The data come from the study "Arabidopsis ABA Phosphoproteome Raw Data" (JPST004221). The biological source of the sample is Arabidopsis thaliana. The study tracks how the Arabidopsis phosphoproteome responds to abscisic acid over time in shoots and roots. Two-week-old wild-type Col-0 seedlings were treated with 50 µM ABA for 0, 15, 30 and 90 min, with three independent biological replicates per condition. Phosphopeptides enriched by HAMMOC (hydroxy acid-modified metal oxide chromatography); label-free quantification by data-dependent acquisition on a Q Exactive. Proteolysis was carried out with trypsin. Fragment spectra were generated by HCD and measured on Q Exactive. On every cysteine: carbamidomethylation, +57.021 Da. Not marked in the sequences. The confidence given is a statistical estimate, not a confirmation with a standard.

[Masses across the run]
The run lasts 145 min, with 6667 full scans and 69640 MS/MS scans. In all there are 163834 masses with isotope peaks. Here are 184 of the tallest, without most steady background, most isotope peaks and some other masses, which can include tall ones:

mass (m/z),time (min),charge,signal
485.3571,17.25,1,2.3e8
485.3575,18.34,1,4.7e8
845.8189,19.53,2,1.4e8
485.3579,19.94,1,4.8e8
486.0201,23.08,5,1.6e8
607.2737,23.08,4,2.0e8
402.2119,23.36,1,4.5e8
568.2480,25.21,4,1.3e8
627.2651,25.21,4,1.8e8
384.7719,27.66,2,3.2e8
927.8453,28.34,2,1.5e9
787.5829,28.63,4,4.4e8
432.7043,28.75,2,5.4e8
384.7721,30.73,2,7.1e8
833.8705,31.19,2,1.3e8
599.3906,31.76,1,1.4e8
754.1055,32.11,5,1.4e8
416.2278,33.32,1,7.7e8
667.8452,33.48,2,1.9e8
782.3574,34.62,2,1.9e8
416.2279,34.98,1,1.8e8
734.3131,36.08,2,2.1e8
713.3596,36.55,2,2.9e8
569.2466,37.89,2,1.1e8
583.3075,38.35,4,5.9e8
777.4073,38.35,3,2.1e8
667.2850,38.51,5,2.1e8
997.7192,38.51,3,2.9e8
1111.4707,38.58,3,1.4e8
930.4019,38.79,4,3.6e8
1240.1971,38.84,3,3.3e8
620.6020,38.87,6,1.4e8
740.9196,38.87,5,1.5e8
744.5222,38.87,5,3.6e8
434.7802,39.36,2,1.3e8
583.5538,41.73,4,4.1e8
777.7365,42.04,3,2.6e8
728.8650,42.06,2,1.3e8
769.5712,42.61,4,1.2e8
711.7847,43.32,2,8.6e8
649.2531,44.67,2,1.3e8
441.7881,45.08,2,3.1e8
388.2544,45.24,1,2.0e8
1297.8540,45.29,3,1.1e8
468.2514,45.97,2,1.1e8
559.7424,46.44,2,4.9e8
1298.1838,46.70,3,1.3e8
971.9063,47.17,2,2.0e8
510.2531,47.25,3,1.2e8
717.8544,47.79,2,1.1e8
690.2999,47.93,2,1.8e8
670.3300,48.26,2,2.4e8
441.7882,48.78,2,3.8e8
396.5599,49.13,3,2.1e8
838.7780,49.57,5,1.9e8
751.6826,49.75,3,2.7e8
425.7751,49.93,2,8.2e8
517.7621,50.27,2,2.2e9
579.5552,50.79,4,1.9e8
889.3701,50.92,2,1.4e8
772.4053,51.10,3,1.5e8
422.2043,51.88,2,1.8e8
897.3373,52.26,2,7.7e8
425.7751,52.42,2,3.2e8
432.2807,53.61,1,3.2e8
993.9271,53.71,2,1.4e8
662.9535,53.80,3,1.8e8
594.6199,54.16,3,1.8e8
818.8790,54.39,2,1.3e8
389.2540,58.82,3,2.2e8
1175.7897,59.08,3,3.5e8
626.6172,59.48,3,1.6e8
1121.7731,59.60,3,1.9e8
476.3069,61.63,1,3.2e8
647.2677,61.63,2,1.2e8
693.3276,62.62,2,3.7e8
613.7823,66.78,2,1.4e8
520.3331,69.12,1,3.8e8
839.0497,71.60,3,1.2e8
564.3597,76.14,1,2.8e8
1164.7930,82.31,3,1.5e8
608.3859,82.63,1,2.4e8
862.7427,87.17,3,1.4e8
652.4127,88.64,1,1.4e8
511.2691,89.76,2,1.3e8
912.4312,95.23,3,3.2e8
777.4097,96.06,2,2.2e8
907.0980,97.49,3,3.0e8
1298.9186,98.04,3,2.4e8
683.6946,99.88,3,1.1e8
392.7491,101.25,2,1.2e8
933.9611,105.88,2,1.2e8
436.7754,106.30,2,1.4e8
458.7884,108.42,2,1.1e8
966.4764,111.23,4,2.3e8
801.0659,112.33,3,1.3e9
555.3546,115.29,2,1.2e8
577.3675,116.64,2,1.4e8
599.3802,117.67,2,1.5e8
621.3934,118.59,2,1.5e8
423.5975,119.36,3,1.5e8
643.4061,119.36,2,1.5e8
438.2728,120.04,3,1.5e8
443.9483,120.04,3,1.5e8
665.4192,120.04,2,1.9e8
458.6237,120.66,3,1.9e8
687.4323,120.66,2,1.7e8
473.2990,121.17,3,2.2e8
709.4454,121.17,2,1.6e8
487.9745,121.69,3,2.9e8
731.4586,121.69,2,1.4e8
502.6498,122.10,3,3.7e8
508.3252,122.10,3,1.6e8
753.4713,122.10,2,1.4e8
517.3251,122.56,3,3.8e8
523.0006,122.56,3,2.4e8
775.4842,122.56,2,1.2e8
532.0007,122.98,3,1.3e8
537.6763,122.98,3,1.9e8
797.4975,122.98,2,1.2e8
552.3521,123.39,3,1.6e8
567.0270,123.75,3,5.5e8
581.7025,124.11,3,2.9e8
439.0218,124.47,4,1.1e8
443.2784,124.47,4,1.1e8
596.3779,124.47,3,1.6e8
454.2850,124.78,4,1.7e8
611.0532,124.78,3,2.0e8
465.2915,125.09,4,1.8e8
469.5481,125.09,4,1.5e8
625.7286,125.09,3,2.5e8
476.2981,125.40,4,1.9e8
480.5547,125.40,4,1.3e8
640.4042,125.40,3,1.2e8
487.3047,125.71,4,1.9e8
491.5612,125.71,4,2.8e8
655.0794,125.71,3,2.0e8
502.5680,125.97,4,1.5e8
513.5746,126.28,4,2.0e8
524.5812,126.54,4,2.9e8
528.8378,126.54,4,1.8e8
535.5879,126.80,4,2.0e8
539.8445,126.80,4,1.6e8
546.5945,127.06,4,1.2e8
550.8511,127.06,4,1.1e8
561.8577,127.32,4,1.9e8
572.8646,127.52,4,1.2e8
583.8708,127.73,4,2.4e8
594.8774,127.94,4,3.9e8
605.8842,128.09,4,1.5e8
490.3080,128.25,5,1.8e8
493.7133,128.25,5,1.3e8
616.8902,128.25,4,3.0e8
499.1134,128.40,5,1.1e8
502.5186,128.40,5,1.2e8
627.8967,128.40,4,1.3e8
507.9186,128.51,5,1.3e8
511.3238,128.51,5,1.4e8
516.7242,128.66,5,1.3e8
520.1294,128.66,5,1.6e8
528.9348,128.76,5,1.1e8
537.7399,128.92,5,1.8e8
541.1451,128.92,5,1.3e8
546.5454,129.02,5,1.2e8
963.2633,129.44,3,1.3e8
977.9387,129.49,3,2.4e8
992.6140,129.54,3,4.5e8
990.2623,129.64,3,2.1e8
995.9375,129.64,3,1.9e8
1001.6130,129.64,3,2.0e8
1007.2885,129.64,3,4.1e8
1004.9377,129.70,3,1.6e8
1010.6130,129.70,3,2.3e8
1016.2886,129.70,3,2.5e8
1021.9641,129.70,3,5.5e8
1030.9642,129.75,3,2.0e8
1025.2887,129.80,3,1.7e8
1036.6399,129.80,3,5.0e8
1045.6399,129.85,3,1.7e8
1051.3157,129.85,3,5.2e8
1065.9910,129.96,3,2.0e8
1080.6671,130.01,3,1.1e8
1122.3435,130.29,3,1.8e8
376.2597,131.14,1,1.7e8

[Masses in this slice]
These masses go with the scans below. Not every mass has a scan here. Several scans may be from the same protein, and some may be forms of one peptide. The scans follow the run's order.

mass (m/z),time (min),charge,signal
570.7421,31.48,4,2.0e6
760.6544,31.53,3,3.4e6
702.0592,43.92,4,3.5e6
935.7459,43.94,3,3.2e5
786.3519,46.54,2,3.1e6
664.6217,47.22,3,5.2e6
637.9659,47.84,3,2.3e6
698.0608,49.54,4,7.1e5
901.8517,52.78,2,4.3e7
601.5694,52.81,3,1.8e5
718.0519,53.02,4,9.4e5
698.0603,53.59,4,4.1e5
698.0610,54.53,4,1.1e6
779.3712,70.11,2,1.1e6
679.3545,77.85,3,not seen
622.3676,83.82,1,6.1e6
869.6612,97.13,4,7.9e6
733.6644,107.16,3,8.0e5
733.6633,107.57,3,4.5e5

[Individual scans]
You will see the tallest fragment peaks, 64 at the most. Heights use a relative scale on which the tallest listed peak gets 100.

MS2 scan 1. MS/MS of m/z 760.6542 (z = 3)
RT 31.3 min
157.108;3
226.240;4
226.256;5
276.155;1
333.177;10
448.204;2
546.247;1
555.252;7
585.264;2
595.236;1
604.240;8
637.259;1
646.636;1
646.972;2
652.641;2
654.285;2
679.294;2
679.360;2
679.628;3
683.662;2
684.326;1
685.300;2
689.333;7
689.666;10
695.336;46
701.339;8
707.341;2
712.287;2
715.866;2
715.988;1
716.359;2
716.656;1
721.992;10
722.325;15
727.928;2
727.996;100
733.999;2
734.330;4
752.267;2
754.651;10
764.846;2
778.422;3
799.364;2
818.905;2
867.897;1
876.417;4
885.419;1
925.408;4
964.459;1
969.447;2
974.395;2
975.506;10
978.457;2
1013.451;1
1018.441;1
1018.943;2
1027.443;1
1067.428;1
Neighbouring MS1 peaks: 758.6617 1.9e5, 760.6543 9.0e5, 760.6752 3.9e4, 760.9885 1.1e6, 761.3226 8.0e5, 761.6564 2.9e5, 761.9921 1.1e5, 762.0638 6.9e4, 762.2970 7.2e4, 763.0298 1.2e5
Assignments:
y(2) +EK 276.16
y(3) +G 333.18
y(4) +D 448.20
y(5) +H 585.26
y(6) +S[Phospho] 752.27
y(10)^2 604.24
b(5) 679.36
b(6) +V 778.42
b(11)^2 707.34
b(12)^2 +D 764.85
b(15)^2 +S[Phospho]HD 974.40
b(17)^2 +GE 1067.43
y(6)-98 654.29
y(8)-98 925.41
y(10)-98^2 555.25
y(10)-18^2 595.24
y(17)-98^2 1013.45
b(8)-98 975.51
b(12)-98^2 715.87
b(13)-98^2 799.36
b(14)-98^2 867.90
b(17)-98^2 1018.44
parent-98^3 728.00
parent-18^3 754.65
b(17)-98^2 iso1 1018.94
Plausible peptides: {"RPVYYVQS[Phospho]PSRDS[Phospho]HDGEK": "90%", "RPVYYVQS[Phospho]PS[Phospho]RDSHDGEK": "5%"}
The site of the modification is ambiguous.
From: Late embryogenesis abundant protein LEA-2 subgroup domain-containing protein (C24_LOCUS3711, A0A5S9WPI9)

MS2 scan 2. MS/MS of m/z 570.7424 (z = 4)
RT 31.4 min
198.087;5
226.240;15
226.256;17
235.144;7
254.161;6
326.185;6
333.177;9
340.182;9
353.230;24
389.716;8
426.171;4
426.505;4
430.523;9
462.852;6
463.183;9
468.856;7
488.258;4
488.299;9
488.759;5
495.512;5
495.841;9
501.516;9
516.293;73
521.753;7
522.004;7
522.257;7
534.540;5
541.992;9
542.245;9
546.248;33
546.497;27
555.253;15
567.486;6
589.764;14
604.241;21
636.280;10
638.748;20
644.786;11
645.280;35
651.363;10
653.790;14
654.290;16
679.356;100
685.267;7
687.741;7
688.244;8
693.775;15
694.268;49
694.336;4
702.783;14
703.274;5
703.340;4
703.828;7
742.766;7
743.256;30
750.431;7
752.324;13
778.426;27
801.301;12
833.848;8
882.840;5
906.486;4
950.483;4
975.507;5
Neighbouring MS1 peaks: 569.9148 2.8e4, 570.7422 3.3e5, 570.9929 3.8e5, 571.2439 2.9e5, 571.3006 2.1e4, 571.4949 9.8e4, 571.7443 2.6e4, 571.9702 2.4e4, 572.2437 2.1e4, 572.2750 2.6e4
The same neutral mass as scan 1, at another charge and at about the same time. Recurring here: scan 1's b(5), b(6), y(3) and y(10)^2.
Assignments:
y(3) +GEK 333.18
y(10)^2 604.24
y(11)^2 +S[Phospho] 687.74
y(12)^3 +Q 501.52
y(13)^2 +V 801.30
y(13)^3 534.54
y(14)^2 +Y 882.84
b(2) +RP 254.16
b(3) +V 353.23
b(4) +Y 516.29
b(5) +Y 679.36
b(5)^2 340.18
b(6) +V 778.43
b(6)^2 389.72
b(7) +Q 906.49
y(6)-98 654.29
y(10)-98^2 555.25
y(11)-98^2 638.75
y(12)-98^2 702.78
y(12)-18^2 742.77
y(12)-17^2 743.26
y(14)-98^2 833.85
b(8)-98 975.51
b(8)-98^2 488.26
a(4) 488.30
a(5) 651.36
a(6) 750.43
parent-98^4 546.25
b(8)-98^2 iso1 488.76
parent-98^4 iso1 546.50
y(11)^2 iso1 688.24
Plausible peptides: {"RPVYYVQS[Phospho]PSRDS[Phospho]HDGEK": "55%", "RPVYYVQS[Phospho]PS[Phospho]RDSHDGEK": "40%"}
The site of the modification is ambiguous.
From: Late embryogenesis abundant protein LEA-2 subgroup domain-containing protein (C24_LOCUS3711, A0A5S9WPI9)

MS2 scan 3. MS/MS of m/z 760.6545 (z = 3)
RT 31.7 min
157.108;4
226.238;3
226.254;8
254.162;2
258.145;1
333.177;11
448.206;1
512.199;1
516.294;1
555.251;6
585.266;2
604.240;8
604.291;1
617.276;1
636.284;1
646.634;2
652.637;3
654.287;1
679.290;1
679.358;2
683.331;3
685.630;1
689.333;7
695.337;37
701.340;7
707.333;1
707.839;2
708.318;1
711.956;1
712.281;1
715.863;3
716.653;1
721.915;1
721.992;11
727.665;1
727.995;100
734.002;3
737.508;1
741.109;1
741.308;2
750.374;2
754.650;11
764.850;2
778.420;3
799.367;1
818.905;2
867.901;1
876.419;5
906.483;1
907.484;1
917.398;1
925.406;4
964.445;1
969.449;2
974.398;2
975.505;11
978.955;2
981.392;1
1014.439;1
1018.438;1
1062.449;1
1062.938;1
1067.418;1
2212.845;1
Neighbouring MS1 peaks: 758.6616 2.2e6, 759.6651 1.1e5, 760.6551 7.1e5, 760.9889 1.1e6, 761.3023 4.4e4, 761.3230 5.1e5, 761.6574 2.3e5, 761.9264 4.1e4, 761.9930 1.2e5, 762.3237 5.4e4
The same precursor as scan 1 and at about the same time. Recurring here: that scan's b(11)^2, b(12)^2, b(15)^2, b(17)^2, y(3), y(4), y(5) and y(10)^2.
Assignments:
y(3) +GEK 333.18
y(4) +D 448.21
y(5) +H 585.27
y(8)^2 +RDS[Phospho] 512.20
y(10)^2 +PS 604.24
b(2) +RP 254.16
b(4) +VY 516.29
b(5) +Y 679.36
b(6) +V 778.42
b(7) +Q 906.48
b(11)^2 707.33
b(12)^2 +D 764.85
b(15)^2 +S[Phospho]HD 974.40
b(17)^2 +GE 1067.42
y(2)-18 258.15
y(6)-98 654.29
y(8)-98 925.41
y(10)-98^2 555.25
b(8)-98 975.51
b(12)-98^2 715.86
b(13)-98^2 799.37
b(14)-98^2 867.90
b(17)-98^2 1018.44
parent-98^3 728.00
parent-18^3 754.65
b(11)^2 iso1 707.84
b(7) iso1 907.48
Plausible peptides: {"RPVYYVQS[Phospho]PSRDS[Phospho]HDGEK": "95%"}
From: Late embryogenesis abundant protein LEA-2 subgroup domain-containing protein (C24_LOCUS3711, A0A5S9WPI9)

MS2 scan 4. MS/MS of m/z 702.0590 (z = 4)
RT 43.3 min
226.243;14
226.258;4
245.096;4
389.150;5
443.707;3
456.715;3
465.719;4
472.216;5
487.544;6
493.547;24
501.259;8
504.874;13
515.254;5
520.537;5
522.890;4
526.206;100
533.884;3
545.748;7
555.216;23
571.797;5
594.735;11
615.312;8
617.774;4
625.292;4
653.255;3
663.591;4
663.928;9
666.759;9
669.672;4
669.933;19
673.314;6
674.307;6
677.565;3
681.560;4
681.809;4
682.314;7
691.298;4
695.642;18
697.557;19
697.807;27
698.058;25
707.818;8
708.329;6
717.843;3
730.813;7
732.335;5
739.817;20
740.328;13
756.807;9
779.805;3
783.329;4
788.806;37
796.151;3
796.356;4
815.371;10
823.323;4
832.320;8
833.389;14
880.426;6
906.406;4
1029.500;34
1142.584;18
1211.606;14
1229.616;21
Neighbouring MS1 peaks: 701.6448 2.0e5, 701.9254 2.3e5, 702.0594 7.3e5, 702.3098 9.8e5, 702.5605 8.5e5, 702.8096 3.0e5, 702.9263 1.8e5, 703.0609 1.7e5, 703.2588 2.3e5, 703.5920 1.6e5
Assignments:
y(10)^2 594.74
y(12)^2 +GS 666.76
y(14)^2 +PM[Oxidation] 788.81
y(14)^3 526.21
y(15)^2 +S 832.32
y(15)^3 555.22
b(7) 732.34
b(9)^2 +TP 465.72
b(10) +V 1029.50
b(10)^2 515.25
b(11) +L 1142.58
b(11)^2 571.80
b(12) +S 1229.62
b(12)^2 615.31
y(10)-98^2 545.75
y(12)-98^2 617.77
y(13)-98^2 691.30
y(14)-98^2 739.82
y(14)-64^2 756.81
y(14)-18^2 779.81
y(15)-98^2 783.33
y(15)-18^2 823.32
b(8)-18 815.37
b(9)-18^2 456.72
b(12)-18 1211.61
parent-98^4 677.57
parent-18^4 697.56
parent-17^4 697.81
internal-PM[Oxidation] 245.10
internal-SPM[Oxidation]G 389.15
parent-17^4 iso1 698.06
Plausible peptides: {"TATSFHSTPVLSPM[Oxidation]GSPPHSHSS[Phospho]M[Oxidation]GR": "35%", "TATSFHSTPVLSPM[Oxidation]GSPPHSHS[Phospho]SM[Oxidation]GR": "30%", "TATSFHSTPVLSPM[Oxidation]GSPPHS[Phospho]HSSM[Oxidation]GR": "25%"}
The site of the modification is ambiguous.
From: Late embryogenesis abundant protein LEA-2 subgroup domain-containing protein (C24_LOCUS3711, A0A5S9WPI9)

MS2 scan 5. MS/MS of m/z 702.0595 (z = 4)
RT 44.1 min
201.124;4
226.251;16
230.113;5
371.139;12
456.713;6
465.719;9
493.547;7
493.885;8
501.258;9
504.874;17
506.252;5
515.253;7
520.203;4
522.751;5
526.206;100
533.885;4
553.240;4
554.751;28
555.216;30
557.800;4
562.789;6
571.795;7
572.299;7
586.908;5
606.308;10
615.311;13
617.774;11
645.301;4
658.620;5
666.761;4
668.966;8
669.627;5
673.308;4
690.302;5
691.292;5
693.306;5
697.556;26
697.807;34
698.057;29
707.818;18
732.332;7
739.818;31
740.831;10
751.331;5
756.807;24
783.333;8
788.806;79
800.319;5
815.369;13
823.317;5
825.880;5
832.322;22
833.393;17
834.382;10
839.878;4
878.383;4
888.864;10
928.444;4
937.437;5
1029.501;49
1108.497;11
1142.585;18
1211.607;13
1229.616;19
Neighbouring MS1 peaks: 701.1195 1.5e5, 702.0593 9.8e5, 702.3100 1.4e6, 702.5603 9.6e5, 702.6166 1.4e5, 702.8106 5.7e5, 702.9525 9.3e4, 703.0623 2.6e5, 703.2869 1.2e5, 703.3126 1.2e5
Assignments:
y(5) 553.24
y(6) +H 690.30
y(10) 1108.50
y(10)^2 554.75
y(12)^2 +GS[Phospho] 666.76
y(14)^2 +PM[Oxidation] 788.81
y(14)^3 526.21
y(15)^2 +S 832.32
y(15)^3 555.22
y(16)^2 +L 888.86
y(24)^3 878.38
b(6) 645.30
b(7) +S 732.33
b(9)^2 +TP 465.72
b(10) +V 1029.50
b(10)^2 515.25
b(11) +L 1142.59
b(11)^2 571.80
b(12) +S 1229.62
b(12)^2 615.31
y(10)-64^2 522.75
y(12)-98^2 617.77
y(13)-98^2 691.29
y(14)-98^2 739.82
y(14)-64^2 756.81
y(15)-98^2 783.33
y(15)-64^2 800.32
y(15)-18^2 823.32
y(16)-98^2 839.88
b(8)-18 815.37
b(9)-18^2 456.71
b(10)-18^2 506.25
b(11)-18^2 562.79
b(12)-18 1211.61
b(12)-18^2 606.31
parent-18^4 697.56
parent-17^4 697.81
internal-LS 201.12
b(11)^2 iso1 572.30
parent-17^4 iso1 698.06
Plausible peptides: {"TATSFHSTPVLSPM[Oxidation]GS[Phospho]PPHSHSSM[Oxidation]GR": "99%"}
From: Late embryogenesis abundant protein LEA-2 subgroup domain-containing protein (C24_LOCUS3711, A0A5S9WPI9)

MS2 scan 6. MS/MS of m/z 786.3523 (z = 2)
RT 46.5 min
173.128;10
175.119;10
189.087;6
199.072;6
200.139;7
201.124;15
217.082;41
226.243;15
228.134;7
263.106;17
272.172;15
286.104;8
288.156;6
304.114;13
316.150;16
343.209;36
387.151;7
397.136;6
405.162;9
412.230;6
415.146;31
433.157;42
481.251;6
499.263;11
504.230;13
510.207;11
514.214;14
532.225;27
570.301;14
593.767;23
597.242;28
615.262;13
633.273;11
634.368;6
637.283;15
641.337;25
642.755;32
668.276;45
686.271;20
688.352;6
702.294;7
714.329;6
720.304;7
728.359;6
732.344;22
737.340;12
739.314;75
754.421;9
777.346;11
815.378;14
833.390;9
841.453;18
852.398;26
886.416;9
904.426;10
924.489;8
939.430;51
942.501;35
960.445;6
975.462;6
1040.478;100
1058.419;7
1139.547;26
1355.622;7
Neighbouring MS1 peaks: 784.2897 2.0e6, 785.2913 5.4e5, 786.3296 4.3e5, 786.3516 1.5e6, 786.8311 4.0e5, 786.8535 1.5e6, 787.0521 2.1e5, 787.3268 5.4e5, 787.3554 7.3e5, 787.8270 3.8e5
Assignments:
y(1) +R 175.12
y(3) +PA 343.21
y(4) +S[Phospho] 510.21
y(5) +S 597.24
y(6) +A 668.28
y(7) +A 739.31
y(8) +L 852.40
y(9) +S 939.43
y(10) +T 1040.48
y(11) +V 1139.55
y(13) +SE 1355.62
b(2) +TD 217.08
b(3) +S 304.11
b(4) +E 433.16
b(5) +V 532.23
b(6) +T 633.27
b(7) +S 720.30
b(8) +L 833.39
b(9) +A 904.43
b(10) +A 975.46
y(4)-98 412.23
y(5)-98 499.26
y(6)-98 570.30
y(7)-98 641.34
y(8)-98 754.42
y(9)-98 841.45
y(10)-98 942.50
b(2)-18 199.07
b(3)-18 286.10
b(4)-18 415.15
b(5)-18 514.21
b(6)-18 615.26
b(7)-18 702.29
b(8)-18 815.38
b(9)-18 886.42
a(2) 189.09
a(4) 405.16
a(5) 504.23
parent-18^2 777.35
internal-VT-28 173.13
internal-VT 201.12
internal-VTS 288.16
internal-SEV 316.15
Plausible peptides: {"TDSEVTSLAASS[Phospho]PAR": "99%"}
From: Late embryogenesis abundant protein LEA-2 subgroup domain-containing protein (C24_LOCUS3711, A0A5S9WPI9)

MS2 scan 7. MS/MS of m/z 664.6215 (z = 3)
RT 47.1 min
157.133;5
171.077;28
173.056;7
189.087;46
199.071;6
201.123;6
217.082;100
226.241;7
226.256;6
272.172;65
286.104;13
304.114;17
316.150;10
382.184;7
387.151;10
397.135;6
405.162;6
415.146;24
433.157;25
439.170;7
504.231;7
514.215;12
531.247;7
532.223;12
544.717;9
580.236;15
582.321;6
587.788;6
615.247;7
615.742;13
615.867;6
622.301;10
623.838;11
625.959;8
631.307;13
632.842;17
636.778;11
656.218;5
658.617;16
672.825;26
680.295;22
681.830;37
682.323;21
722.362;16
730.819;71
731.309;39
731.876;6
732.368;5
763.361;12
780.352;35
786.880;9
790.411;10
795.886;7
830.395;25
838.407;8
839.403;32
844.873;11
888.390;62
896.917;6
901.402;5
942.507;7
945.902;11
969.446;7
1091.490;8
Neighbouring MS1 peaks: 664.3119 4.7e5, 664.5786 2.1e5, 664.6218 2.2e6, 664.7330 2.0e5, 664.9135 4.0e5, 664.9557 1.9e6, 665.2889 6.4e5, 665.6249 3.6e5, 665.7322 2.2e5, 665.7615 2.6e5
Against scan 6, this peptide measures about 420.15 Da heavier. Recurring here: that scan's b(2), b(3), b(4) and b(5). Shifted by that mass: that scan's y(3) to 763.36 (y(6) here).
Assignments:
y(2) +PR 272.17
y(3) +S[Phospho] 439.17
y(6) +PAR 763.36
y(6)^2 382.18
y(9)^2 +ASS[Phospho] 544.72
y(10)^2 +A 580.24
y(11)^2 +L 636.78
y(12)^2 +S 680.30
y(13)^2 +T 730.82
y(14)^2 +V 780.35
y(15)^2 +E 844.87
y(16)^2 +S 888.39
y(17)^2 +D 945.90
b(2) +TD 217.08
b(3) +S 304.11
b(4) +E 433.16
b(5) +V 532.22
y(10)-98^2 531.25
y(11)-98^2 587.79
y(12)-98^2 631.31
y(13)-98^2 681.83
y(15)-98^2 795.89
y(16)-98^2 839.40
y(17)-98^2 896.92
b(2)-18 199.07
b(3)-18 286.10
b(4)-18 415.15
b(5)-18 514.22
a(2) 189.09
a(4) 405.16
a(5) 504.23
parent-18^3 658.62
internal-VT 201.12
internal-SEV 316.15
Plausible peptides: {"TDSEVTSLAASS[Phospho]PARS[Phospho]PR": "80%", "TDSEVTSLAAS[Phospho]SPARS[Phospho]PR": "15%"}
The site of the modification is ambiguous.
From: Late embryogenesis abundant protein LEA-2 subgroup domain-containing protein (C24_LOCUS3711, A0A5S9WPI9)

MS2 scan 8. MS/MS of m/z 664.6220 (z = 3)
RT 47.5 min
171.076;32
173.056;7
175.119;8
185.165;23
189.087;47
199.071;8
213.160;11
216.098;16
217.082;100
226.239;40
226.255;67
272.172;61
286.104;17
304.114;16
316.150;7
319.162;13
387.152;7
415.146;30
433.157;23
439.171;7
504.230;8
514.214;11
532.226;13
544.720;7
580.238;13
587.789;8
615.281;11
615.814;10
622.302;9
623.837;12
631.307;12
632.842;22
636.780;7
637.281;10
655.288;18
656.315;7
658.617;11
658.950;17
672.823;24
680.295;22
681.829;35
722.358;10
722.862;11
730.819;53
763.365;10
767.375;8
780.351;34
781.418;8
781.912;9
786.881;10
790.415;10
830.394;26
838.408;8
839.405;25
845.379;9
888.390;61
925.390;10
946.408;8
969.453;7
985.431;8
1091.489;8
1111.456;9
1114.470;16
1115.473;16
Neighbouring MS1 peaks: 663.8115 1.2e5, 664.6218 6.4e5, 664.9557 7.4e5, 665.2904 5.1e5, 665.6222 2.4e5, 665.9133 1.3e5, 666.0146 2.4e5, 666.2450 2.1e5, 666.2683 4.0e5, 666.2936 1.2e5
Compared with scan 6, the neutral mass is about 420.15 Da heavier. Shared peaks include scan 6's b(2), b(3), b(4), b(5) and y(1). Moved by the same mass: scan 6's y(3) to 763.37 (y(6) here).
Assignments:
y(1) +R 175.12
y(2) +P 272.17
y(3) +S[Phospho] 439.17
y(6) +PAR 763.37
y(9)^2 +ASS[Phospho] 544.72
y(10)^2 +A 580.24
y(11)^2 +L 636.78
y(12)^2 +S 680.30
y(13)^2 +T 730.82
y(14)^2 +V 780.35
y(16)^2 +SE 888.39
b(2) +TD 217.08
b(3) +S 304.11
b(4) +E 433.16
b(5) +V 532.23
y(11)-98^2 587.79
y(12)-98^2 631.31
y(13)-98^2 681.83
y(16)-98^2 839.41
b(2)-18 199.07
b(3)-18 286.10
b(4)-18 415.15
b(5)-18 514.21
a(2) 189.09
a(5) 504.23
parent-18^3 658.62
parent-17^3 658.95
internal-SEV 316.15
y(11)^2 iso1 637.28
Plausible peptides: {"TDSEVTSLAASS[Phospho]PARS[Phospho]PR": "80%", "TDSEVTSLAAS[Phospho]SPARS[Phospho]PR": "15%"}
The site of the modification is ambiguous.
From: Late embryogenesis abundant protein LEA-2 subgroup domain-containing protein (C24_LOCUS3711, A0A5S9WPI9)

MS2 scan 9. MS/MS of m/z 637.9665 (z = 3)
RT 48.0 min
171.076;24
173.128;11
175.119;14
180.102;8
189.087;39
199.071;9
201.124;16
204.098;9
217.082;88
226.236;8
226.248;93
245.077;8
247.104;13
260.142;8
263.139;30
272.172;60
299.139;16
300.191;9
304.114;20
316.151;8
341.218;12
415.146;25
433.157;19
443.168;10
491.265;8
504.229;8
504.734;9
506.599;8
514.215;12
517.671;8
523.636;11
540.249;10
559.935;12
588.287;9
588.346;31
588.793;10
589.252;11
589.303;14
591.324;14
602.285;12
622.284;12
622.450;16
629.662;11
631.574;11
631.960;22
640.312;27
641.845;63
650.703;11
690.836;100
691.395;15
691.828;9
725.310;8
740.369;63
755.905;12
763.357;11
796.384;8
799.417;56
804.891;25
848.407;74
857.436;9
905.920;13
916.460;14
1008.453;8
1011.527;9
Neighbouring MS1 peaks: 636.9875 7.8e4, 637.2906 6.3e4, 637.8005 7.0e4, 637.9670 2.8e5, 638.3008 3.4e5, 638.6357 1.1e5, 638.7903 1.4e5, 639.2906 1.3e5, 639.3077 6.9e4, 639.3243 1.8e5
Relative to scan 6, the neutral mass is about 340.19 Da heavier. Recurring here: that scan's b(2), b(3), b(4) and y(1). Shifted by that mass: scan 6's y(6) to 1008.45 (y(9) here).
Assignments:
y(1) +R 175.12
y(2) +P 272.17
y(6) 763.36
y(9) +ASS 1008.45
y(9)^2 504.73
y(10)^2 +A 540.25
y(12)^2 +SL 640.31
y(13)^2 +T 690.84
y(14)^2 +V 740.37
y(15)^2 +E 804.89
y(16)^2 +S 848.41
y(17)^2 +D 905.92
b(2) +TD 217.08
b(3) +S 304.11
b(4) +E 433.16
y(10)-98^2 491.27
y(11)-17^2 588.29
y(12)-98^2 591.32
y(13)-98^2 641.85
y(15)-98^2 755.91
y(15)-17^2 796.38
y(16)-98^2 799.42
b(2)-18 199.07
b(4)-18 415.15
b(5)-18 514.22
a(2) 189.09
parent-18^3 631.96
internal-VT-28 173.13
internal-VT 201.12
internal-SEV 316.15
internal-PARS[Phospho]P 589.25
y(11)-17^2 iso1 588.79
Plausible peptides: {"TDSEVTSLAASSPARS[Phospho]PR": "85%", "TDSEVTSLAASS[Phospho]PARSPR": "10%"}
The site of the modification is ambiguous.
From: Late embryogenesis abundant protein LEA-2 subgroup domain-containing protein (C24_LOCUS3711, A0A5S9WPI9)

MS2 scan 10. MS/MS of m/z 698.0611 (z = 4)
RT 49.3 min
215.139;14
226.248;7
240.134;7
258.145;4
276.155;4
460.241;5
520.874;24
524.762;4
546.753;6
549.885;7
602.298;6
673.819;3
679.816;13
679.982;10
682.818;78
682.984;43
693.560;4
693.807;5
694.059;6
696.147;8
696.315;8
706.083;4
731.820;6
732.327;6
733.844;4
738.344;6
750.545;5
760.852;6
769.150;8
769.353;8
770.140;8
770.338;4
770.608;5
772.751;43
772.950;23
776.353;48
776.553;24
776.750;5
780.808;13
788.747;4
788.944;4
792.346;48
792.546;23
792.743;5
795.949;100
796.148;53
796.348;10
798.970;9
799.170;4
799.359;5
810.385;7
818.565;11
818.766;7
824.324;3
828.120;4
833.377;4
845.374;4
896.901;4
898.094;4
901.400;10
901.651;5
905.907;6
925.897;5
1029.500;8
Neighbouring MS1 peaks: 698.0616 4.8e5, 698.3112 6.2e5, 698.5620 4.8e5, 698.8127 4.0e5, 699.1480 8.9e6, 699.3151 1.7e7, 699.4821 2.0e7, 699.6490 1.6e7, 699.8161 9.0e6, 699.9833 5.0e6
Assignments:
y(10)^2 546.75
y(14)^2 780.81
y(14)^3 520.87
y(15)^2 +S 824.32
y(15)^3 549.89
b(7) 732.33
b(8) +T 833.38
b(10) +PV 1029.50
y(14)-98^2 731.82
parent-18^4 693.56
parent-17^4 693.81
parent-17^4 iso1 694.06
Plausible peptides: {"TATSFHSTPVLSPM[Oxidation]GS[Phospho]PPHSHSSMGR": "50%", "something unlisted": "50%"}
From: Late embryogenesis abundant protein LEA-2 subgroup domain-containing protein (C24_LOCUS3711, A0A5S9WPI9), if the peptide is right

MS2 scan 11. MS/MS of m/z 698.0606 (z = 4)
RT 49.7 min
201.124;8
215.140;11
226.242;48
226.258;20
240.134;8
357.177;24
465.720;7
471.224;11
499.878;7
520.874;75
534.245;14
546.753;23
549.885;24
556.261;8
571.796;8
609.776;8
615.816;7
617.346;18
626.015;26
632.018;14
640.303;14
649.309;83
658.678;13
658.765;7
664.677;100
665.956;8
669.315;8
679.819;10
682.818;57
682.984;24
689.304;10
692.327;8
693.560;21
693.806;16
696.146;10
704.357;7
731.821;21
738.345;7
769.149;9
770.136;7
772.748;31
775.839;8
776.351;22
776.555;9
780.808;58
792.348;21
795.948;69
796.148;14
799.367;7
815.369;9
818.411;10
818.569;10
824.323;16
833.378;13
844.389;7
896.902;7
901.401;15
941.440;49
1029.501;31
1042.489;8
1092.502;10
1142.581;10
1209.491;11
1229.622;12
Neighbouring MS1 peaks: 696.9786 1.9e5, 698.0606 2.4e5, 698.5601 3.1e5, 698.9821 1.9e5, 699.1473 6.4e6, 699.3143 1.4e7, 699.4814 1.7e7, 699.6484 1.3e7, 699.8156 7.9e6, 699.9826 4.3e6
Compared with scan 5, this peptide measures about 16.00 Da lighter. The peaks in common include scan 5's b(9)^2, b(10), b(11), b(11)^2 and b(12). Moved by the same mass, divided by the ion's charge: that scan's y(10) to 1092.50, y(10)^2 to 546.75, y(12)^2 to 658.77, y(14)^2 to 780.81, y(14)^3 to 520.87.
Assignments:
y(10) 1092.50
y(10)^2 546.75
y(12)^2 +GS[Phospho] 658.77
y(14)^2 +PM[Oxidation] 780.81
y(14)^3 520.87
y(15)^2 +S 824.32
y(15)^3 549.89
b(8) 833.38
b(9)^2 +P 465.72
b(10) +V 1029.50
b(11) +L 1142.58
b(11)^2 571.80
b(12) +S 1229.62
y(12)-98^2 609.78
y(14)-98^2 731.82
b(8)-18 815.37
parent-18^4 693.56
parent-17^4 693.81
internal-PPHSH 556.26
Plausible peptides: {"TATSFHSTPVLSPM[Oxidation]GS[Phospho]PPHSHSSMGR": "90%"}
From: Late embryogenesis abundant protein LEA-2 subgroup domain-containing protein (C24_LOCUS3711, A0A5S9WPI9)

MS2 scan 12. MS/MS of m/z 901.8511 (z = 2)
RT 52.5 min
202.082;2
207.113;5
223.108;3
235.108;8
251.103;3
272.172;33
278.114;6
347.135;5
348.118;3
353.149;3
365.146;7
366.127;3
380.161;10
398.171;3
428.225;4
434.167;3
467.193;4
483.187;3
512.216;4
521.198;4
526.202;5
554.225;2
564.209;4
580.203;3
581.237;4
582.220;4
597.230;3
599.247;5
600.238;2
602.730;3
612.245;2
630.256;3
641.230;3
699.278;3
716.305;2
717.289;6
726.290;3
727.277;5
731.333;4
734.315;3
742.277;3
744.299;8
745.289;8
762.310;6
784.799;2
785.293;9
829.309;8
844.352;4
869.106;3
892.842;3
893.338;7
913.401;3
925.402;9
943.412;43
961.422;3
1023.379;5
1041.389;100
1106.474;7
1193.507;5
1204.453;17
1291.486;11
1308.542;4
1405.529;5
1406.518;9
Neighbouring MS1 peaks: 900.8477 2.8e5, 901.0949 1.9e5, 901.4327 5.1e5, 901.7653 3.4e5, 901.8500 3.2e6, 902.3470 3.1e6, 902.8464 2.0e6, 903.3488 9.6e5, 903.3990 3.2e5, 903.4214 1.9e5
Assignments:
y(2) +PR 272.17
y(4) +SS[Phospho] 526.20
y(5) +D 641.23
y(6) +T 742.28
y(7) +S 829.31
y(9) +PD 1041.39
y(9)^2 521.20
y(10) +Y 1204.45
y(10)^2 602.73
y(11) +S 1291.49
y(12) +N 1405.53
y(13)^2 +Y 784.80
b(2) +FS 235.11
b(3) +Y 398.17
b(4) +N 512.22
b(5) +S 599.25
b(6) +Y 762.31
y(4)-98 428.23
y(7)-98 731.33
y(9)-98 943.41
y(9)-18 1023.38
y(10)-98 1106.47
y(11)-98 1193.51
b(3)-18 380.16
b(5)-18 581.24
b(5)-17 582.22
b(6)-18 744.30
b(6)-17 745.29
a(2) 207.11
a(6) 734.32
parent-18^2 892.84
parent-17^2 893.34
internal-NS 202.08
internal-SY-28 223.11
internal-SY 251.10
internal-YN 278.11
internal-SYN-18 347.14
internal-SYN 365.15
Plausible peptides: {"FSYNSYPDSTDSS[Phospho]PR": "90%", "FSYNSYPDSTDS[Phospho]SPR": "10%"}
The site of the modification is ambiguous.
From: hypothetical protein (AT9943_LOCUS23038, A0A7G2FJQ5)

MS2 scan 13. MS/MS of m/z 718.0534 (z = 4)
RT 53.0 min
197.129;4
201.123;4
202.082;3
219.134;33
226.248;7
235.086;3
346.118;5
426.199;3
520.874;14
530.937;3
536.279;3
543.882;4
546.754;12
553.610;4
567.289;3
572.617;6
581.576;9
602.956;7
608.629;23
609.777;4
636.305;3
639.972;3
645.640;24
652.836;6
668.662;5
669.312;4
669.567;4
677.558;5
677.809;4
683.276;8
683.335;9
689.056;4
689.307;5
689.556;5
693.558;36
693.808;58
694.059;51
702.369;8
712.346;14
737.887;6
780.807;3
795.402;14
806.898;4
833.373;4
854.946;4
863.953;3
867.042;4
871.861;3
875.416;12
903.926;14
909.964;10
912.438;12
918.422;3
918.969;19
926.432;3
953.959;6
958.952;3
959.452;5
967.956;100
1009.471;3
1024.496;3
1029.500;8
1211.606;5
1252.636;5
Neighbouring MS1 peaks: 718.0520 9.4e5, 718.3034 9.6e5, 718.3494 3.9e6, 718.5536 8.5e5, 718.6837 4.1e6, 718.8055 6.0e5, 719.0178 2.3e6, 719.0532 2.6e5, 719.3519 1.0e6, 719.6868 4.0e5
Against scan 11, this peptide measures about 79.97 Da heavier. Shared peaks include scan 11's b(8), b(10), y(10)^2, y(14)^2 and y(14)^3.
Assignments:
y(10)^2 546.75
y(14)^2 780.81
y(14)^3 520.87
b(8) 833.37
b(10) +PV 1029.50
y(12)-98^2 609.78
y(16)-98^2 871.86
b(12)-98 1211.61
parent-98^4 693.56
parent-98^4 iso1 693.81
parent-98^4 iso2 694.06
Plausible peptides: {"TATSFHSTPVLS[Phospho]PM[Oxidation]GS[Phospho]PPHSHSSMGR": "55%", "something unlisted": "45%"}
From: Late embryogenesis abundant protein LEA-2 subgroup domain-containing protein (C24_LOCUS3711, A0A5S9WPI9), if the peptide is right

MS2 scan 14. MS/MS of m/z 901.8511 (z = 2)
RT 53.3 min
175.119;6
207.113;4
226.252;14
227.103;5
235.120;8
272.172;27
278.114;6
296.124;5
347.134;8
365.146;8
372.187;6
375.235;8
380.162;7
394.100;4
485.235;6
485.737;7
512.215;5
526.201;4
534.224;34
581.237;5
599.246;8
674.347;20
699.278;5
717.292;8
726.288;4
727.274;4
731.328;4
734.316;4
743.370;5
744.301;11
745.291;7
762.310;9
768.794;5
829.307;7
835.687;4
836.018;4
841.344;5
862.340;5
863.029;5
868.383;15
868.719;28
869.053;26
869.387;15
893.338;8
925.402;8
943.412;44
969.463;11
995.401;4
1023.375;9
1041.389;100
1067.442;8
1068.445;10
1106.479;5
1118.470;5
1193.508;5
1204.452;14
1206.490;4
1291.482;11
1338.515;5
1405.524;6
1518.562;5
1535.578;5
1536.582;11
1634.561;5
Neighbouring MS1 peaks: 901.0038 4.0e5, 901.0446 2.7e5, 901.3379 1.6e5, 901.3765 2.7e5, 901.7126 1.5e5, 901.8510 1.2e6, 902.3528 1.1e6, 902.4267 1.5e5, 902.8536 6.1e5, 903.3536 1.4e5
Same precursor as scan 12. Shared peaks include scan 12's b(6), y(2), y(4), y(7), y(9), y(10), y(11) and y(12).
Assignments:
y(1) +R 175.12
y(2) +P 272.17
y(4) +SS[Phospho] 526.20
y(7) +STD 829.31
y(9) +PD 1041.39
y(10) +Y 1204.45
y(11) +S 1291.48
y(12) +N 1405.52
b(4) 512.22
b(5) +S 599.25
b(6) +Y 762.31
y(7)-98 731.33
y(9)-98 943.41
y(9)-18 1023.38
y(10)-98 1106.48
y(11)-98 1193.51
b(3)-18 380.16
b(5)-18 581.24
b(6)-18 744.30
b(7)-18 841.34
a(2) 207.11
a(6) 734.32
parent-17^2 893.34
internal-YN 278.11
internal-SYN-18 347.13
internal-SYN 365.15
Plausible peptides: {"FSYNSYPDSTDSS[Phospho]PR": "80%", "FSYNSYPDSTDS[Phospho]SPR": "15%"}
The site of the modification is ambiguous.
From: hypothetical protein (AT9943_LOCUS23038, A0A7G2FJQ5)

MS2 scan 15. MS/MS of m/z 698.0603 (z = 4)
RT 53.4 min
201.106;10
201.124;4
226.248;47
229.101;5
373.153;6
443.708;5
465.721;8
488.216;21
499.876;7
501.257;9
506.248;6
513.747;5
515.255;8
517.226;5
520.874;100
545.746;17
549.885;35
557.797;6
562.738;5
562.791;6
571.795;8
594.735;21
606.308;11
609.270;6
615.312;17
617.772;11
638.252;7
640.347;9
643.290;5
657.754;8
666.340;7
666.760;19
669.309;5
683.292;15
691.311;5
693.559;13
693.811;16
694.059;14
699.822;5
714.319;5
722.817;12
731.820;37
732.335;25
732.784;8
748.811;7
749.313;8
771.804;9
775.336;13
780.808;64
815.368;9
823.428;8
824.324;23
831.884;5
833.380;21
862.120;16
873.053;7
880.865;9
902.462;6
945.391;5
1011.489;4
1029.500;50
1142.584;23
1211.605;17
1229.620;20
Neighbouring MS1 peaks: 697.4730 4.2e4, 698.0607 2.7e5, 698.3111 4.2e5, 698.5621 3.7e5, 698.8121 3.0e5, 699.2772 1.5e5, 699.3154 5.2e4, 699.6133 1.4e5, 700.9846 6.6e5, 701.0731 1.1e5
Assignments:
y(10)^2 594.74
y(11)^2 +S 638.25
y(12)^2 +G 666.76
y(14)^2 +PM 780.81
y(14)^3 520.87
y(15)^2 +S 824.32
y(15)^3 549.89
y(16)^2 +L 880.87
y(24)^3 873.05
b(7) 732.34
b(8) +T 833.38
b(9)^2 +P 465.72
b(10) +V 1029.50
b(10)^2 515.26
b(11) +L 1142.58
b(11)^2 571.80
b(12) +S 1229.62
b(12)^2 615.31
y(10)-98^2 545.75
y(10)-64^2 562.74
y(12)-98^2 617.77
y(12)-18^2 657.75
y(13)-98^2 683.29
y(14)-98^2 731.82
y(14)-64^2 748.81
y(14)-18^2 771.80
y(15)-98^2 775.34
y(16)-98^2 831.88
b(7)-18 714.32
b(8)-18 815.37
b(10)-18 1011.49
b(10)-18^2 506.25
b(11)-18^2 562.79
b(12)-18 1211.61
b(12)-18^2 606.31
parent-18^4 693.56
internal-PM-28 201.11
internal-LS 201.12
internal-PM 229.10
internal-SPMG 373.15
internal-PPHSHS 643.29
parent-18^4 iso1 693.81
parent-18^4 iso2 694.06
y(14)-64^2 iso1 749.31
Plausible peptides: {"TATSFHSTPVLSPMGSPPHSHSS[Phospho]M[Oxidation]GR": "30%", "TATSFHSTPVLSPMGSPPHSHS[Phospho]SM[Oxidation]GR": "30%", "TATSFHSTPVLSPMGSPPHS[Phospho]HSSM[Oxidation]GR": "25%"}
The site of the modification is ambiguous.
From: Late embryogenesis abundant protein LEA-2 subgroup domain-containing protein (C24_LOCUS3711, A0A5S9WPI9)

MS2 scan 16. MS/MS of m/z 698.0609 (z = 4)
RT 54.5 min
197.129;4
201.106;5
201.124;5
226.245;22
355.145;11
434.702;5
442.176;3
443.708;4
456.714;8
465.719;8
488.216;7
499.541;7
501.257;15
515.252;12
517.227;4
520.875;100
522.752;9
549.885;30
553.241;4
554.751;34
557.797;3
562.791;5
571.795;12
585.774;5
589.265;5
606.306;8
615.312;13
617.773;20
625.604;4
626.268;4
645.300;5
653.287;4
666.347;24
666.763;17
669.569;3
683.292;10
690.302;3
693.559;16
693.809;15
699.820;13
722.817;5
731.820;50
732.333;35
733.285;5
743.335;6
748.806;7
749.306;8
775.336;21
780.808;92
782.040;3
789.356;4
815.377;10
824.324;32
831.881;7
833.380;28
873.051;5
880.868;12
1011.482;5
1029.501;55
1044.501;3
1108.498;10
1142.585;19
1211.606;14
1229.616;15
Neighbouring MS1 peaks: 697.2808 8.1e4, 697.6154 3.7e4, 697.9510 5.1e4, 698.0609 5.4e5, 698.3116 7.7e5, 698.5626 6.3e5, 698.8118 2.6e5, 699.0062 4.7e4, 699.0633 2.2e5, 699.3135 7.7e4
Same precursor as scan 11, but 5 min later. A modification may sit on another residue here, which would move the fragments between the two sites. The peaks in common include that scan's b(10), b(11), b(11)^2, b(12), y(14)^2, y(14)^3, y(15)^2 and y(15)^3.
Assignments:
y(5) 553.24
y(6) +H 690.30
y(10) 1108.50
y(10)^2 554.75
y(12)^2 +GS[Phospho] 666.76
y(14)^2 +PM 780.81
y(14)^3 520.88
y(15)^2 +S 824.32
y(15)^3 549.89
y(16)^2 +L 880.87
y(24)^3 873.05
b(6) 645.30
b(7) +S 732.33
b(8) +T 833.38
b(9)^2 +P 465.72
b(10) +V 1029.50
b(10)^2 515.25
b(11) +L 1142.59
b(11)^2 571.80
b(12) +S 1229.62
b(12)^2 615.31
y(10)-64 1044.50
y(10)-64^2 522.75
y(11)-98^2 589.27
y(12)-98^2 617.77
y(13)-98^2 683.29
y(14)-98^2 731.82
y(14)-64^2 748.81
y(16)-98^2 831.88
b(8)-18 815.38
b(9)-18^2 456.71
b(10)-18 1011.48
b(11)-18^2 562.79
b(12)-18 1211.61
b(12)-18^2 606.31
parent-18^4 693.56
parent-17^4 693.81
internal-PV 197.13
internal-LS 201.12
y(14)-64^2 iso1 749.31
Plausible peptides: {"TATSFHSTPVLSPMGS[Phospho]PPHSHSSM[Oxidation]GR": "99%"}
From: Late embryogenesis abundant protein LEA-2 subgroup domain-containing protein (C24_LOCUS3711, A0A5S9WPI9)

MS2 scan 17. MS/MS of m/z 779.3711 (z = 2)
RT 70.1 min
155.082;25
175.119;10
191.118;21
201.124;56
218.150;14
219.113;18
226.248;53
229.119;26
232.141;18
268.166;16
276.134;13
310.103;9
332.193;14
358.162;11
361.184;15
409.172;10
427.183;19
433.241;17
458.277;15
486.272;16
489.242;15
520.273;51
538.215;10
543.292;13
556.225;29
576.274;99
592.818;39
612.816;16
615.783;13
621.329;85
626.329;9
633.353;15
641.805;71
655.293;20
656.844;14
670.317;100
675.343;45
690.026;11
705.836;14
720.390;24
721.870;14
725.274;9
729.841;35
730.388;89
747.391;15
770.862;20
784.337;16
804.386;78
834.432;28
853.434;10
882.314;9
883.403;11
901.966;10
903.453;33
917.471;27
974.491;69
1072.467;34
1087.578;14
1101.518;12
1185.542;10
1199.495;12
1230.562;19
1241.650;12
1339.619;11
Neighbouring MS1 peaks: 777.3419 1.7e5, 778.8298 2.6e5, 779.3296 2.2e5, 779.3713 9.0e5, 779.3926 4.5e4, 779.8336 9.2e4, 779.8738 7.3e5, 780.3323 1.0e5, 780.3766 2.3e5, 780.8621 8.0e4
Assignments:
y(2) +AK 218.15
y(3) +N 332.19
y(4) +T 433.24
y(5) +S 520.27
y(6) +I 633.35
y(7) +S 720.39
y(8) +N 834.43
y(10) +GT[Phospho] 1072.47
y(11) +L 1185.54
y(12)^2 +P 641.81
y(13) +G 1339.62
y(13)^2 670.32
y(14)^2 +A 705.84
b(2) +FA 219.11
b(3) +G 276.13
b(5) +PL 486.27
b(6) +G 543.29
y(2)-17 201.12
y(9)-98 917.47
y(10)-98 974.49
y(11)-98 1087.58
y(12)-98^2 592.82
y(13)-98 1241.65
y(13)-98^2 621.33
y(14)-98^2 656.84
b(7)-98 626.33
a(2) 191.12
a(5) 458.28
parent-98^2 730.39
parent-17^2 770.86
internal-GP 155.08
internal-GPL 268.17
Plausible peptides: {"FAGPLGT[Phospho]NSISTNAK": "99%"}
From: Probable plastid-lipid-associated protein 2, chloroplastic (PAP2, O49629)

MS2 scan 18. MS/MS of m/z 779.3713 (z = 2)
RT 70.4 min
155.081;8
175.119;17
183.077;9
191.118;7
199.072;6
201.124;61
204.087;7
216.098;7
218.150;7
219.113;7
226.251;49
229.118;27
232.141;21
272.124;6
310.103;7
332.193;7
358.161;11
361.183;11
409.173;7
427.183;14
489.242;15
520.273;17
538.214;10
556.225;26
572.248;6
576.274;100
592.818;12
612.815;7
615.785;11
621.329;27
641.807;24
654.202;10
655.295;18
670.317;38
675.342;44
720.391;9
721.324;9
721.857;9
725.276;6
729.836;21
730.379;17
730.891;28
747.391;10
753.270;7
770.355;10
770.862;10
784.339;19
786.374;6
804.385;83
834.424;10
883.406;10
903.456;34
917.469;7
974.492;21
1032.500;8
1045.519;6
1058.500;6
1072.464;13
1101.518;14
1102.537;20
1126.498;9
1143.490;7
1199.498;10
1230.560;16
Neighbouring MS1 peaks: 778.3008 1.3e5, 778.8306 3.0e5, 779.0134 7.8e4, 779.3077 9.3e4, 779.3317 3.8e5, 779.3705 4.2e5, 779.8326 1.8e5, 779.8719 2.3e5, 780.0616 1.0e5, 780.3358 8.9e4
Same precursor as scan 17 and at about the same time. The peaks in common include scan 17's y(2), y(3), y(5), y(7), y(8), y(10), y(12)^2 and y(13)^2.
Assignments:
y(2) +AK 218.15
y(3) +N 332.19
y(5) +ST 520.27
y(7) +SI 720.39
y(8) +N 834.42
y(10) +GT[Phospho] 1072.46
y(12)^2 +PL 641.81
y(13)^2 +G 670.32
b(2) +FA 219.11
y(2)-17 201.12
y(9)-98 917.47
y(10)-98 974.49
y(12)-98^2 592.82
y(13)-98^2 621.33
a(2) 191.12
parent-98^2 730.38
parent-17^2 770.86
Plausible peptides: {"FAGPLGT[Phospho]NSISTNAK": "95%"}
From: Probable plastid-lipid-associated protein 2, chloroplastic (PAP2, O49629)

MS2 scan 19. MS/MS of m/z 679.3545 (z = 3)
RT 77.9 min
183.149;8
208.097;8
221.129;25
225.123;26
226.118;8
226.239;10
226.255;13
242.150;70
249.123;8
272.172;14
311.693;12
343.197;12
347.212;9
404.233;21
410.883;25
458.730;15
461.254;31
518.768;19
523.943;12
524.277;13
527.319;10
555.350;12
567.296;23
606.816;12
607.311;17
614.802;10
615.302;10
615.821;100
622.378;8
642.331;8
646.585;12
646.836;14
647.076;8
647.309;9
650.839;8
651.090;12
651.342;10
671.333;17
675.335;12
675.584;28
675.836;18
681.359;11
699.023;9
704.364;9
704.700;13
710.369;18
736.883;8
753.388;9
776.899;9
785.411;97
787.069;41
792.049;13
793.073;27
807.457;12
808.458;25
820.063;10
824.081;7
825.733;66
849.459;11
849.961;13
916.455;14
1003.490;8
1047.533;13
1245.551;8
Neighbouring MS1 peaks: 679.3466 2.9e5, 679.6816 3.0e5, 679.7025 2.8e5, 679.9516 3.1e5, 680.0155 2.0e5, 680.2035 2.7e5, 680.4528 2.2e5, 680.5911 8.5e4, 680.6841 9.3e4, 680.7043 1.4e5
Assignments:
y(5) 555.35
y(8) +PPS[Phospho] 916.46
y(8)^2 458.73
y(9) +S 1003.49
y(11)^2 +PQ 614.80
b(5) 527.32
b(8) +PPS 808.46
y(11)^2 iso1 615.30
Plausible peptides: {"KLDVAPPSPQSPPS[Phospho]PPTLK": "90%"}
From: Protein HIGH CHLOROPHYLL FLUORESCENCE PHENOTYPE 173, chloroplastic (HCF173, Q8W4D6)

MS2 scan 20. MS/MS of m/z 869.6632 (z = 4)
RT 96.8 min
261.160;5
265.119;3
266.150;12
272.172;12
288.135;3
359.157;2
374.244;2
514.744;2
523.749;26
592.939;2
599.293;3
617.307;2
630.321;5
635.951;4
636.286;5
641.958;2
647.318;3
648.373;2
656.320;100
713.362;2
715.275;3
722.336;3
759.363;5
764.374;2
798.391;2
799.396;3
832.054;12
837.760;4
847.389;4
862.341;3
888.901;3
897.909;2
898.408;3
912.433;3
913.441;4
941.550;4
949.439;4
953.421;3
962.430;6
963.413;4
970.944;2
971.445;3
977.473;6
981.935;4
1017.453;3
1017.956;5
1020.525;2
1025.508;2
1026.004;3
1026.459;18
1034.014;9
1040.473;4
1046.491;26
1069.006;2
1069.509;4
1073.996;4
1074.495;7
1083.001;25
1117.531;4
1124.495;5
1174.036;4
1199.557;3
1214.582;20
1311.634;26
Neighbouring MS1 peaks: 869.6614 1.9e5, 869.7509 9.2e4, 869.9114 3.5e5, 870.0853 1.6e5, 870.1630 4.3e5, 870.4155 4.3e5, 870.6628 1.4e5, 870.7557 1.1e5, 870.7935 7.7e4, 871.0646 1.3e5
Assignments: no assignments
Plausible peptides: not identified

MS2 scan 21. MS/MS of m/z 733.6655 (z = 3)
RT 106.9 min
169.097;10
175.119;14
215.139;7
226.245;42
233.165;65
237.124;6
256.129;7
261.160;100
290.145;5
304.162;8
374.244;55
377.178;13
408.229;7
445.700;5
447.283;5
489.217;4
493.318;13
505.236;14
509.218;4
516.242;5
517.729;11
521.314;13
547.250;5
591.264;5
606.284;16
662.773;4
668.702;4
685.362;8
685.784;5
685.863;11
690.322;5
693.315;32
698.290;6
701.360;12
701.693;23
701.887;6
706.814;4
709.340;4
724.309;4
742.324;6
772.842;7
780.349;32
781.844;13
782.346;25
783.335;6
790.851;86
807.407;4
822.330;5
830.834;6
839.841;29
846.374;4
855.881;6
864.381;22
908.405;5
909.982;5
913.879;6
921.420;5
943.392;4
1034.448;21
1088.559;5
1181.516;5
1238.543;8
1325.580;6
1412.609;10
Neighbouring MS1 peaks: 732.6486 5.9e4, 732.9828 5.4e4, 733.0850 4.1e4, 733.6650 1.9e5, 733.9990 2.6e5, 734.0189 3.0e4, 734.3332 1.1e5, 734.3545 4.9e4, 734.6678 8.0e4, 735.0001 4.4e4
Assignments:
y(1) +R 175.12
y(2) +D 290.15
y(3) +S 377.18
y(4) +Q 505.24
y(5) +T 606.28
y(6) +S 693.32
y(7) +S 780.35
y(8) +Q 908.41
y(16)^2 839.84
b(2) +LF 261.16
b(3) +L 374.24
b(4) +F 521.31
y(8)-18^2 445.70
y(9)-98^2 489.22
y(10)-98 1034.45
y(10)-98^2 517.73
y(11)-98 1181.52
y(11)-98^2 591.26
y(12)-98 1238.54
y(13)-98 1325.58
y(14)-98 1412.61
y(15)-98^2 742.32
y(16)-98^2 790.85
y(16)-18^2 830.83
y(17)-98^2 864.38
a(2) 233.17
a(4) 493.32
internal-PA 169.10
internal-PAS 256.13
internal-FLF 408.23
internal-PASSGF 547.25
Plausible peptides: {"LFLFPASSGFGS[Phospho]QSSTQSDR": "99%"}
From: hypothetical protein (AT9943_LOCUS23038, A0A7G2FJQ5)

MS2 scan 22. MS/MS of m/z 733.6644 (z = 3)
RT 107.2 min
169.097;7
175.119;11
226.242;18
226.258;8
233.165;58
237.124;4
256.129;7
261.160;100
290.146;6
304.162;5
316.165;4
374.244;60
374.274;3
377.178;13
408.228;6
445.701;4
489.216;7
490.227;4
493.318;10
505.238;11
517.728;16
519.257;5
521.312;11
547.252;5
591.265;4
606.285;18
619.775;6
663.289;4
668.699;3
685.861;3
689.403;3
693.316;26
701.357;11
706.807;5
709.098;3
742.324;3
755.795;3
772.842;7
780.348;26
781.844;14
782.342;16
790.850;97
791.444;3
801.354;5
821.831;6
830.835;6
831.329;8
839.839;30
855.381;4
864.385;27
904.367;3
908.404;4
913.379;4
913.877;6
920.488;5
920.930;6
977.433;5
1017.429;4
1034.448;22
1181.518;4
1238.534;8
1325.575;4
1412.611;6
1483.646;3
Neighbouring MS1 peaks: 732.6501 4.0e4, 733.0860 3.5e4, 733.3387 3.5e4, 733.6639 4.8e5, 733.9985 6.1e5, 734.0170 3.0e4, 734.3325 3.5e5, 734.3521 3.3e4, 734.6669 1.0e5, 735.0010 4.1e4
The same precursor as scan 21 and at about the same time. Recurring here: scan 21's y(2), y(3), y(4), y(5), y(6), y(7), y(8) and y(16)^2.
Assignments:
y(1) +R 175.12
y(2) +D 290.15
y(3) +S 377.18
y(4) +Q 505.24
y(5) +T 606.29
y(6) +S 693.32
y(7) +S 780.35
y(8) +Q 908.40
y(14)^2 755.80
y(16)^2 +PA 839.84
y(17)^2 +F 913.38
b(2) +LF 261.16
b(3) +L 374.24
b(4) +F 521.31
b(6) +PA 689.40
b(9) +SSG 920.49
y(8)-18^2 445.70
y(9)-98 977.43
y(9)-98^2 489.22
y(10)-98 1034.45
y(10)-98^2 517.73
y(11)-98 1181.52
y(11)-98^2 591.27
y(12)-98 1238.53
y(12)-98^2 619.78
y(13)-98 1325.58
y(13)-98^2 663.29
y(14)-98 1412.61
y(14)-98^2 706.81
y(15)-98 1483.65
y(15)-98^2 742.32
y(16)-98^2 790.85
y(16)-18^2 830.84
y(16)-17^2 831.33
y(17)-98^2 864.39
y(17)-18^2 904.37
y(18)-98^2 920.93
a(2) 233.17
a(4) 493.32
internal-PA 169.10
internal-PAS 256.13
internal-FPA 316.17
internal-FLF 408.23
internal-PASSGF 547.25
y(17)^2 iso1 913.88
Plausible peptides: {"LFLFPASSGFGS[Phospho]QSSTQSDR": "99%"}
From: hypothetical protein (AT9943_LOCUS23038, A0A7G2FJQ5)

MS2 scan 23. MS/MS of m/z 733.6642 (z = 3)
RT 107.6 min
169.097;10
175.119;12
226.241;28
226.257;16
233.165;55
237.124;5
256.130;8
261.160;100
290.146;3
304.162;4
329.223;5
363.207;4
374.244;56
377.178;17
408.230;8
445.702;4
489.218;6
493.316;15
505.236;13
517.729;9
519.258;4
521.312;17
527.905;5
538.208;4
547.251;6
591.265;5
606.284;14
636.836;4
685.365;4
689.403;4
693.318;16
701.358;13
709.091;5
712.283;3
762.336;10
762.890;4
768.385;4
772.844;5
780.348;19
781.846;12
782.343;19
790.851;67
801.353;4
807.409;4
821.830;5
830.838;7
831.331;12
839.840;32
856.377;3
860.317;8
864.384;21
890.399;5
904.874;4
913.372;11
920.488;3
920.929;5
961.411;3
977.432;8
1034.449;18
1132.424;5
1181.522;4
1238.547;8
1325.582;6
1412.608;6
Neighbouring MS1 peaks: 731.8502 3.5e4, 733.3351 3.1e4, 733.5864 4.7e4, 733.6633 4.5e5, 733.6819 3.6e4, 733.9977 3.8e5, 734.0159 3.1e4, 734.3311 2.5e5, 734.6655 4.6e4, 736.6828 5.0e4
Same precursor as scan 22 and at about the same time. A modification may sit on another residue here, which would move the fragments between the two sites. The peaks in common include that scan's y(1), y(2), y(3), y(4), y(5), y(6), y(16)^2 and y(17)^2.
Assignments:
y(1) +R 175.12
y(2) +D 290.15
y(3) +S 377.18
y(4) +Q 505.24
y(5) +T 606.28
y(6) +S 693.32
y(7) +S[Phospho] 860.32
y(9)^2 +SQ 538.21
y(10) +G 1132.42
y(13)^2 +SGF 712.28
y(16)^2 +PAS 839.84
y(17)^2 +F 913.37
b(2) +LF 261.16
b(3) +L 374.24
b(4) +F 521.31
b(6) +PA 689.40
b(9) +SSG 920.49
y(7)-98 762.34
y(8)-98 890.40
y(8)-98^2 445.70
y(9)-98 977.43
y(9)-98^2 489.22
y(10)-98 1034.45
y(10)-98^2 517.73
y(11)-98 1181.52
y(11)-98^2 591.27
y(12)-98 1238.55
y(13)-98 1325.58
y(14)-98 1412.61
y(16)-98^2 790.85
y(16)-18^2 830.84
y(16)-17^2 831.33
y(17)-98^2 864.38
y(18)-98^2 920.93
y(18)-17^2 961.41
a(2) 233.17
a(4) 493.32
internal-PA 169.10
internal-PAS 256.13
internal-FLF 408.23
internal-PASSGF 547.25
Plausible peptides: {"LFLFPASSGFGSQS[Phospho]STQSDR": "85%", "LFLFPASSGFGS[Phospho]QSSTQSDR": "15%"}
The site of the modification is ambiguous.
From: hypothetical protein (AT9943_LOCUS23038, A0A7G2FJQ5)

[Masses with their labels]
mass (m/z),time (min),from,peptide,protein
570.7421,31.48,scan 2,RPVYYVQS[Phospho]PSRDS[Phospho]HDGEK (site uncertain),Late embryogenesis abundant protein LEA-2 subgroup domain-containing protein (A0A5S9WPI9)
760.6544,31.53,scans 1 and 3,RPVYYVQS[Phospho]PSRDS[Phospho]HDGEK,Late embryogenesis abundant protein LEA-2 subgroup domain-containing protein (A0A5S9WPI9)
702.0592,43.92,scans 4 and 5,TATSFHSTPVLSPM[Oxidation]GS[Phospho]PPHSHSSM[Oxidation]GR,Late embryogenesis abundant protein LEA-2 subgroup domain-containing protein (A0A5S9WPI9)
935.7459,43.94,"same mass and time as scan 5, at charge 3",TATSFHSTPVLSPM[Oxidation]GS[Phospho]PPHSHSSM[Oxidation]GR,Late embryogenesis abundant protein LEA-2 subgroup domain-containing protein (A0A5S9WPI9)
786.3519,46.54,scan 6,TDSEVTSLAASS[Phospho]PAR,Late embryogenesis abundant protein LEA-2 subgroup domain-containing protein (A0A5S9WPI9)
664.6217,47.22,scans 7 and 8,TDSEVTSLAASS[Phospho]PARS[Phospho]PR (site uncertain),Late embryogenesis abundant protein LEA-2 subgroup domain-containing protein (A0A5S9WPI9)
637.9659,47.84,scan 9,TDSEVTSLAASSPARS[Phospho]PR (site uncertain),Late embryogenesis abundant protein LEA-2 subgroup domain-containing protein (A0A5S9WPI9)
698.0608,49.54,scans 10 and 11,TATSFHSTPVLSPM[Oxidation]GS[Phospho]PPHSHSSMGR,Late embryogenesis abundant protein LEA-2 subgroup domain-containing protein (A0A5S9WPI9)
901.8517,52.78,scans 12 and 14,FSYNSYPDSTDSS[Phospho]PR (site uncertain),hypothetical protein (A0A7G2FJQ5)
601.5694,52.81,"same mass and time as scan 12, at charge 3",FSYNSYPDSTDSS[Phospho]PR (site uncertain),hypothetical protein (A0A7G2FJQ5)
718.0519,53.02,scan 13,TATSFHSTPVLS[Phospho]PM[Oxidation]GS[Phospho]PPHSHSSMGR (uncertain),"Late embryogenesis abundant protein LEA-2 subgroup domain-containing protein (A0A5S9WPI9), if the peptide is right"
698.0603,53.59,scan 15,TATSFHSTPVLSPMGSPPHSHSS[Phospho]M[Oxidation]GR (site uncertain),Late embryogenesis abundant protein LEA-2 subgroup domain-containing protein (A0A5S9WPI9)
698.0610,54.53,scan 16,TATSFHSTPVLSPMGS[Phospho]PPHSHSSM[Oxidation]GR,Late embryogenesis abundant protein LEA-2 subgroup domain-containing protein (A0A5S9WPI9)
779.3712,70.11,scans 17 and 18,FAGPLGT[Phospho]NSISTNAK,PAP2
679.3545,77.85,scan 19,KLDVAPPSPQSPPS[Phospho]PPTLK,HCF173
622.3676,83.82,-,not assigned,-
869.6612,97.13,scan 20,not assigned,-
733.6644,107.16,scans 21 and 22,LFLFPASSGFGS[Phospho]QSSTQSDR,hypothetical protein (A0A7G2FJQ5)
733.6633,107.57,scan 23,LFLFPASSGFGSQS[Phospho]STQSDR (site uncertain),hypothetical protein (A0A7G2FJQ5)

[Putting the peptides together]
- Scans 1, 2, 3, 4, 5, 6, 7, 8, 9, 11, 15 and 16: 4 peptides of Late embryogenesis abundant protein LEA-2 subgroup domain-containing protein (C24_LOCUS3711, A0A5S9WPI9). These scans cover residues 5-66 of its 342 residues. Scans 10 and 13 may belong here too.
- Scans 12, 14, 21, 22 and 23: 2 peptides of hypothetical protein (AT9943_LOCUS23038, A0A7G2FJQ5). These scans cover residues 4-18 and 148-167 of its 518 residues.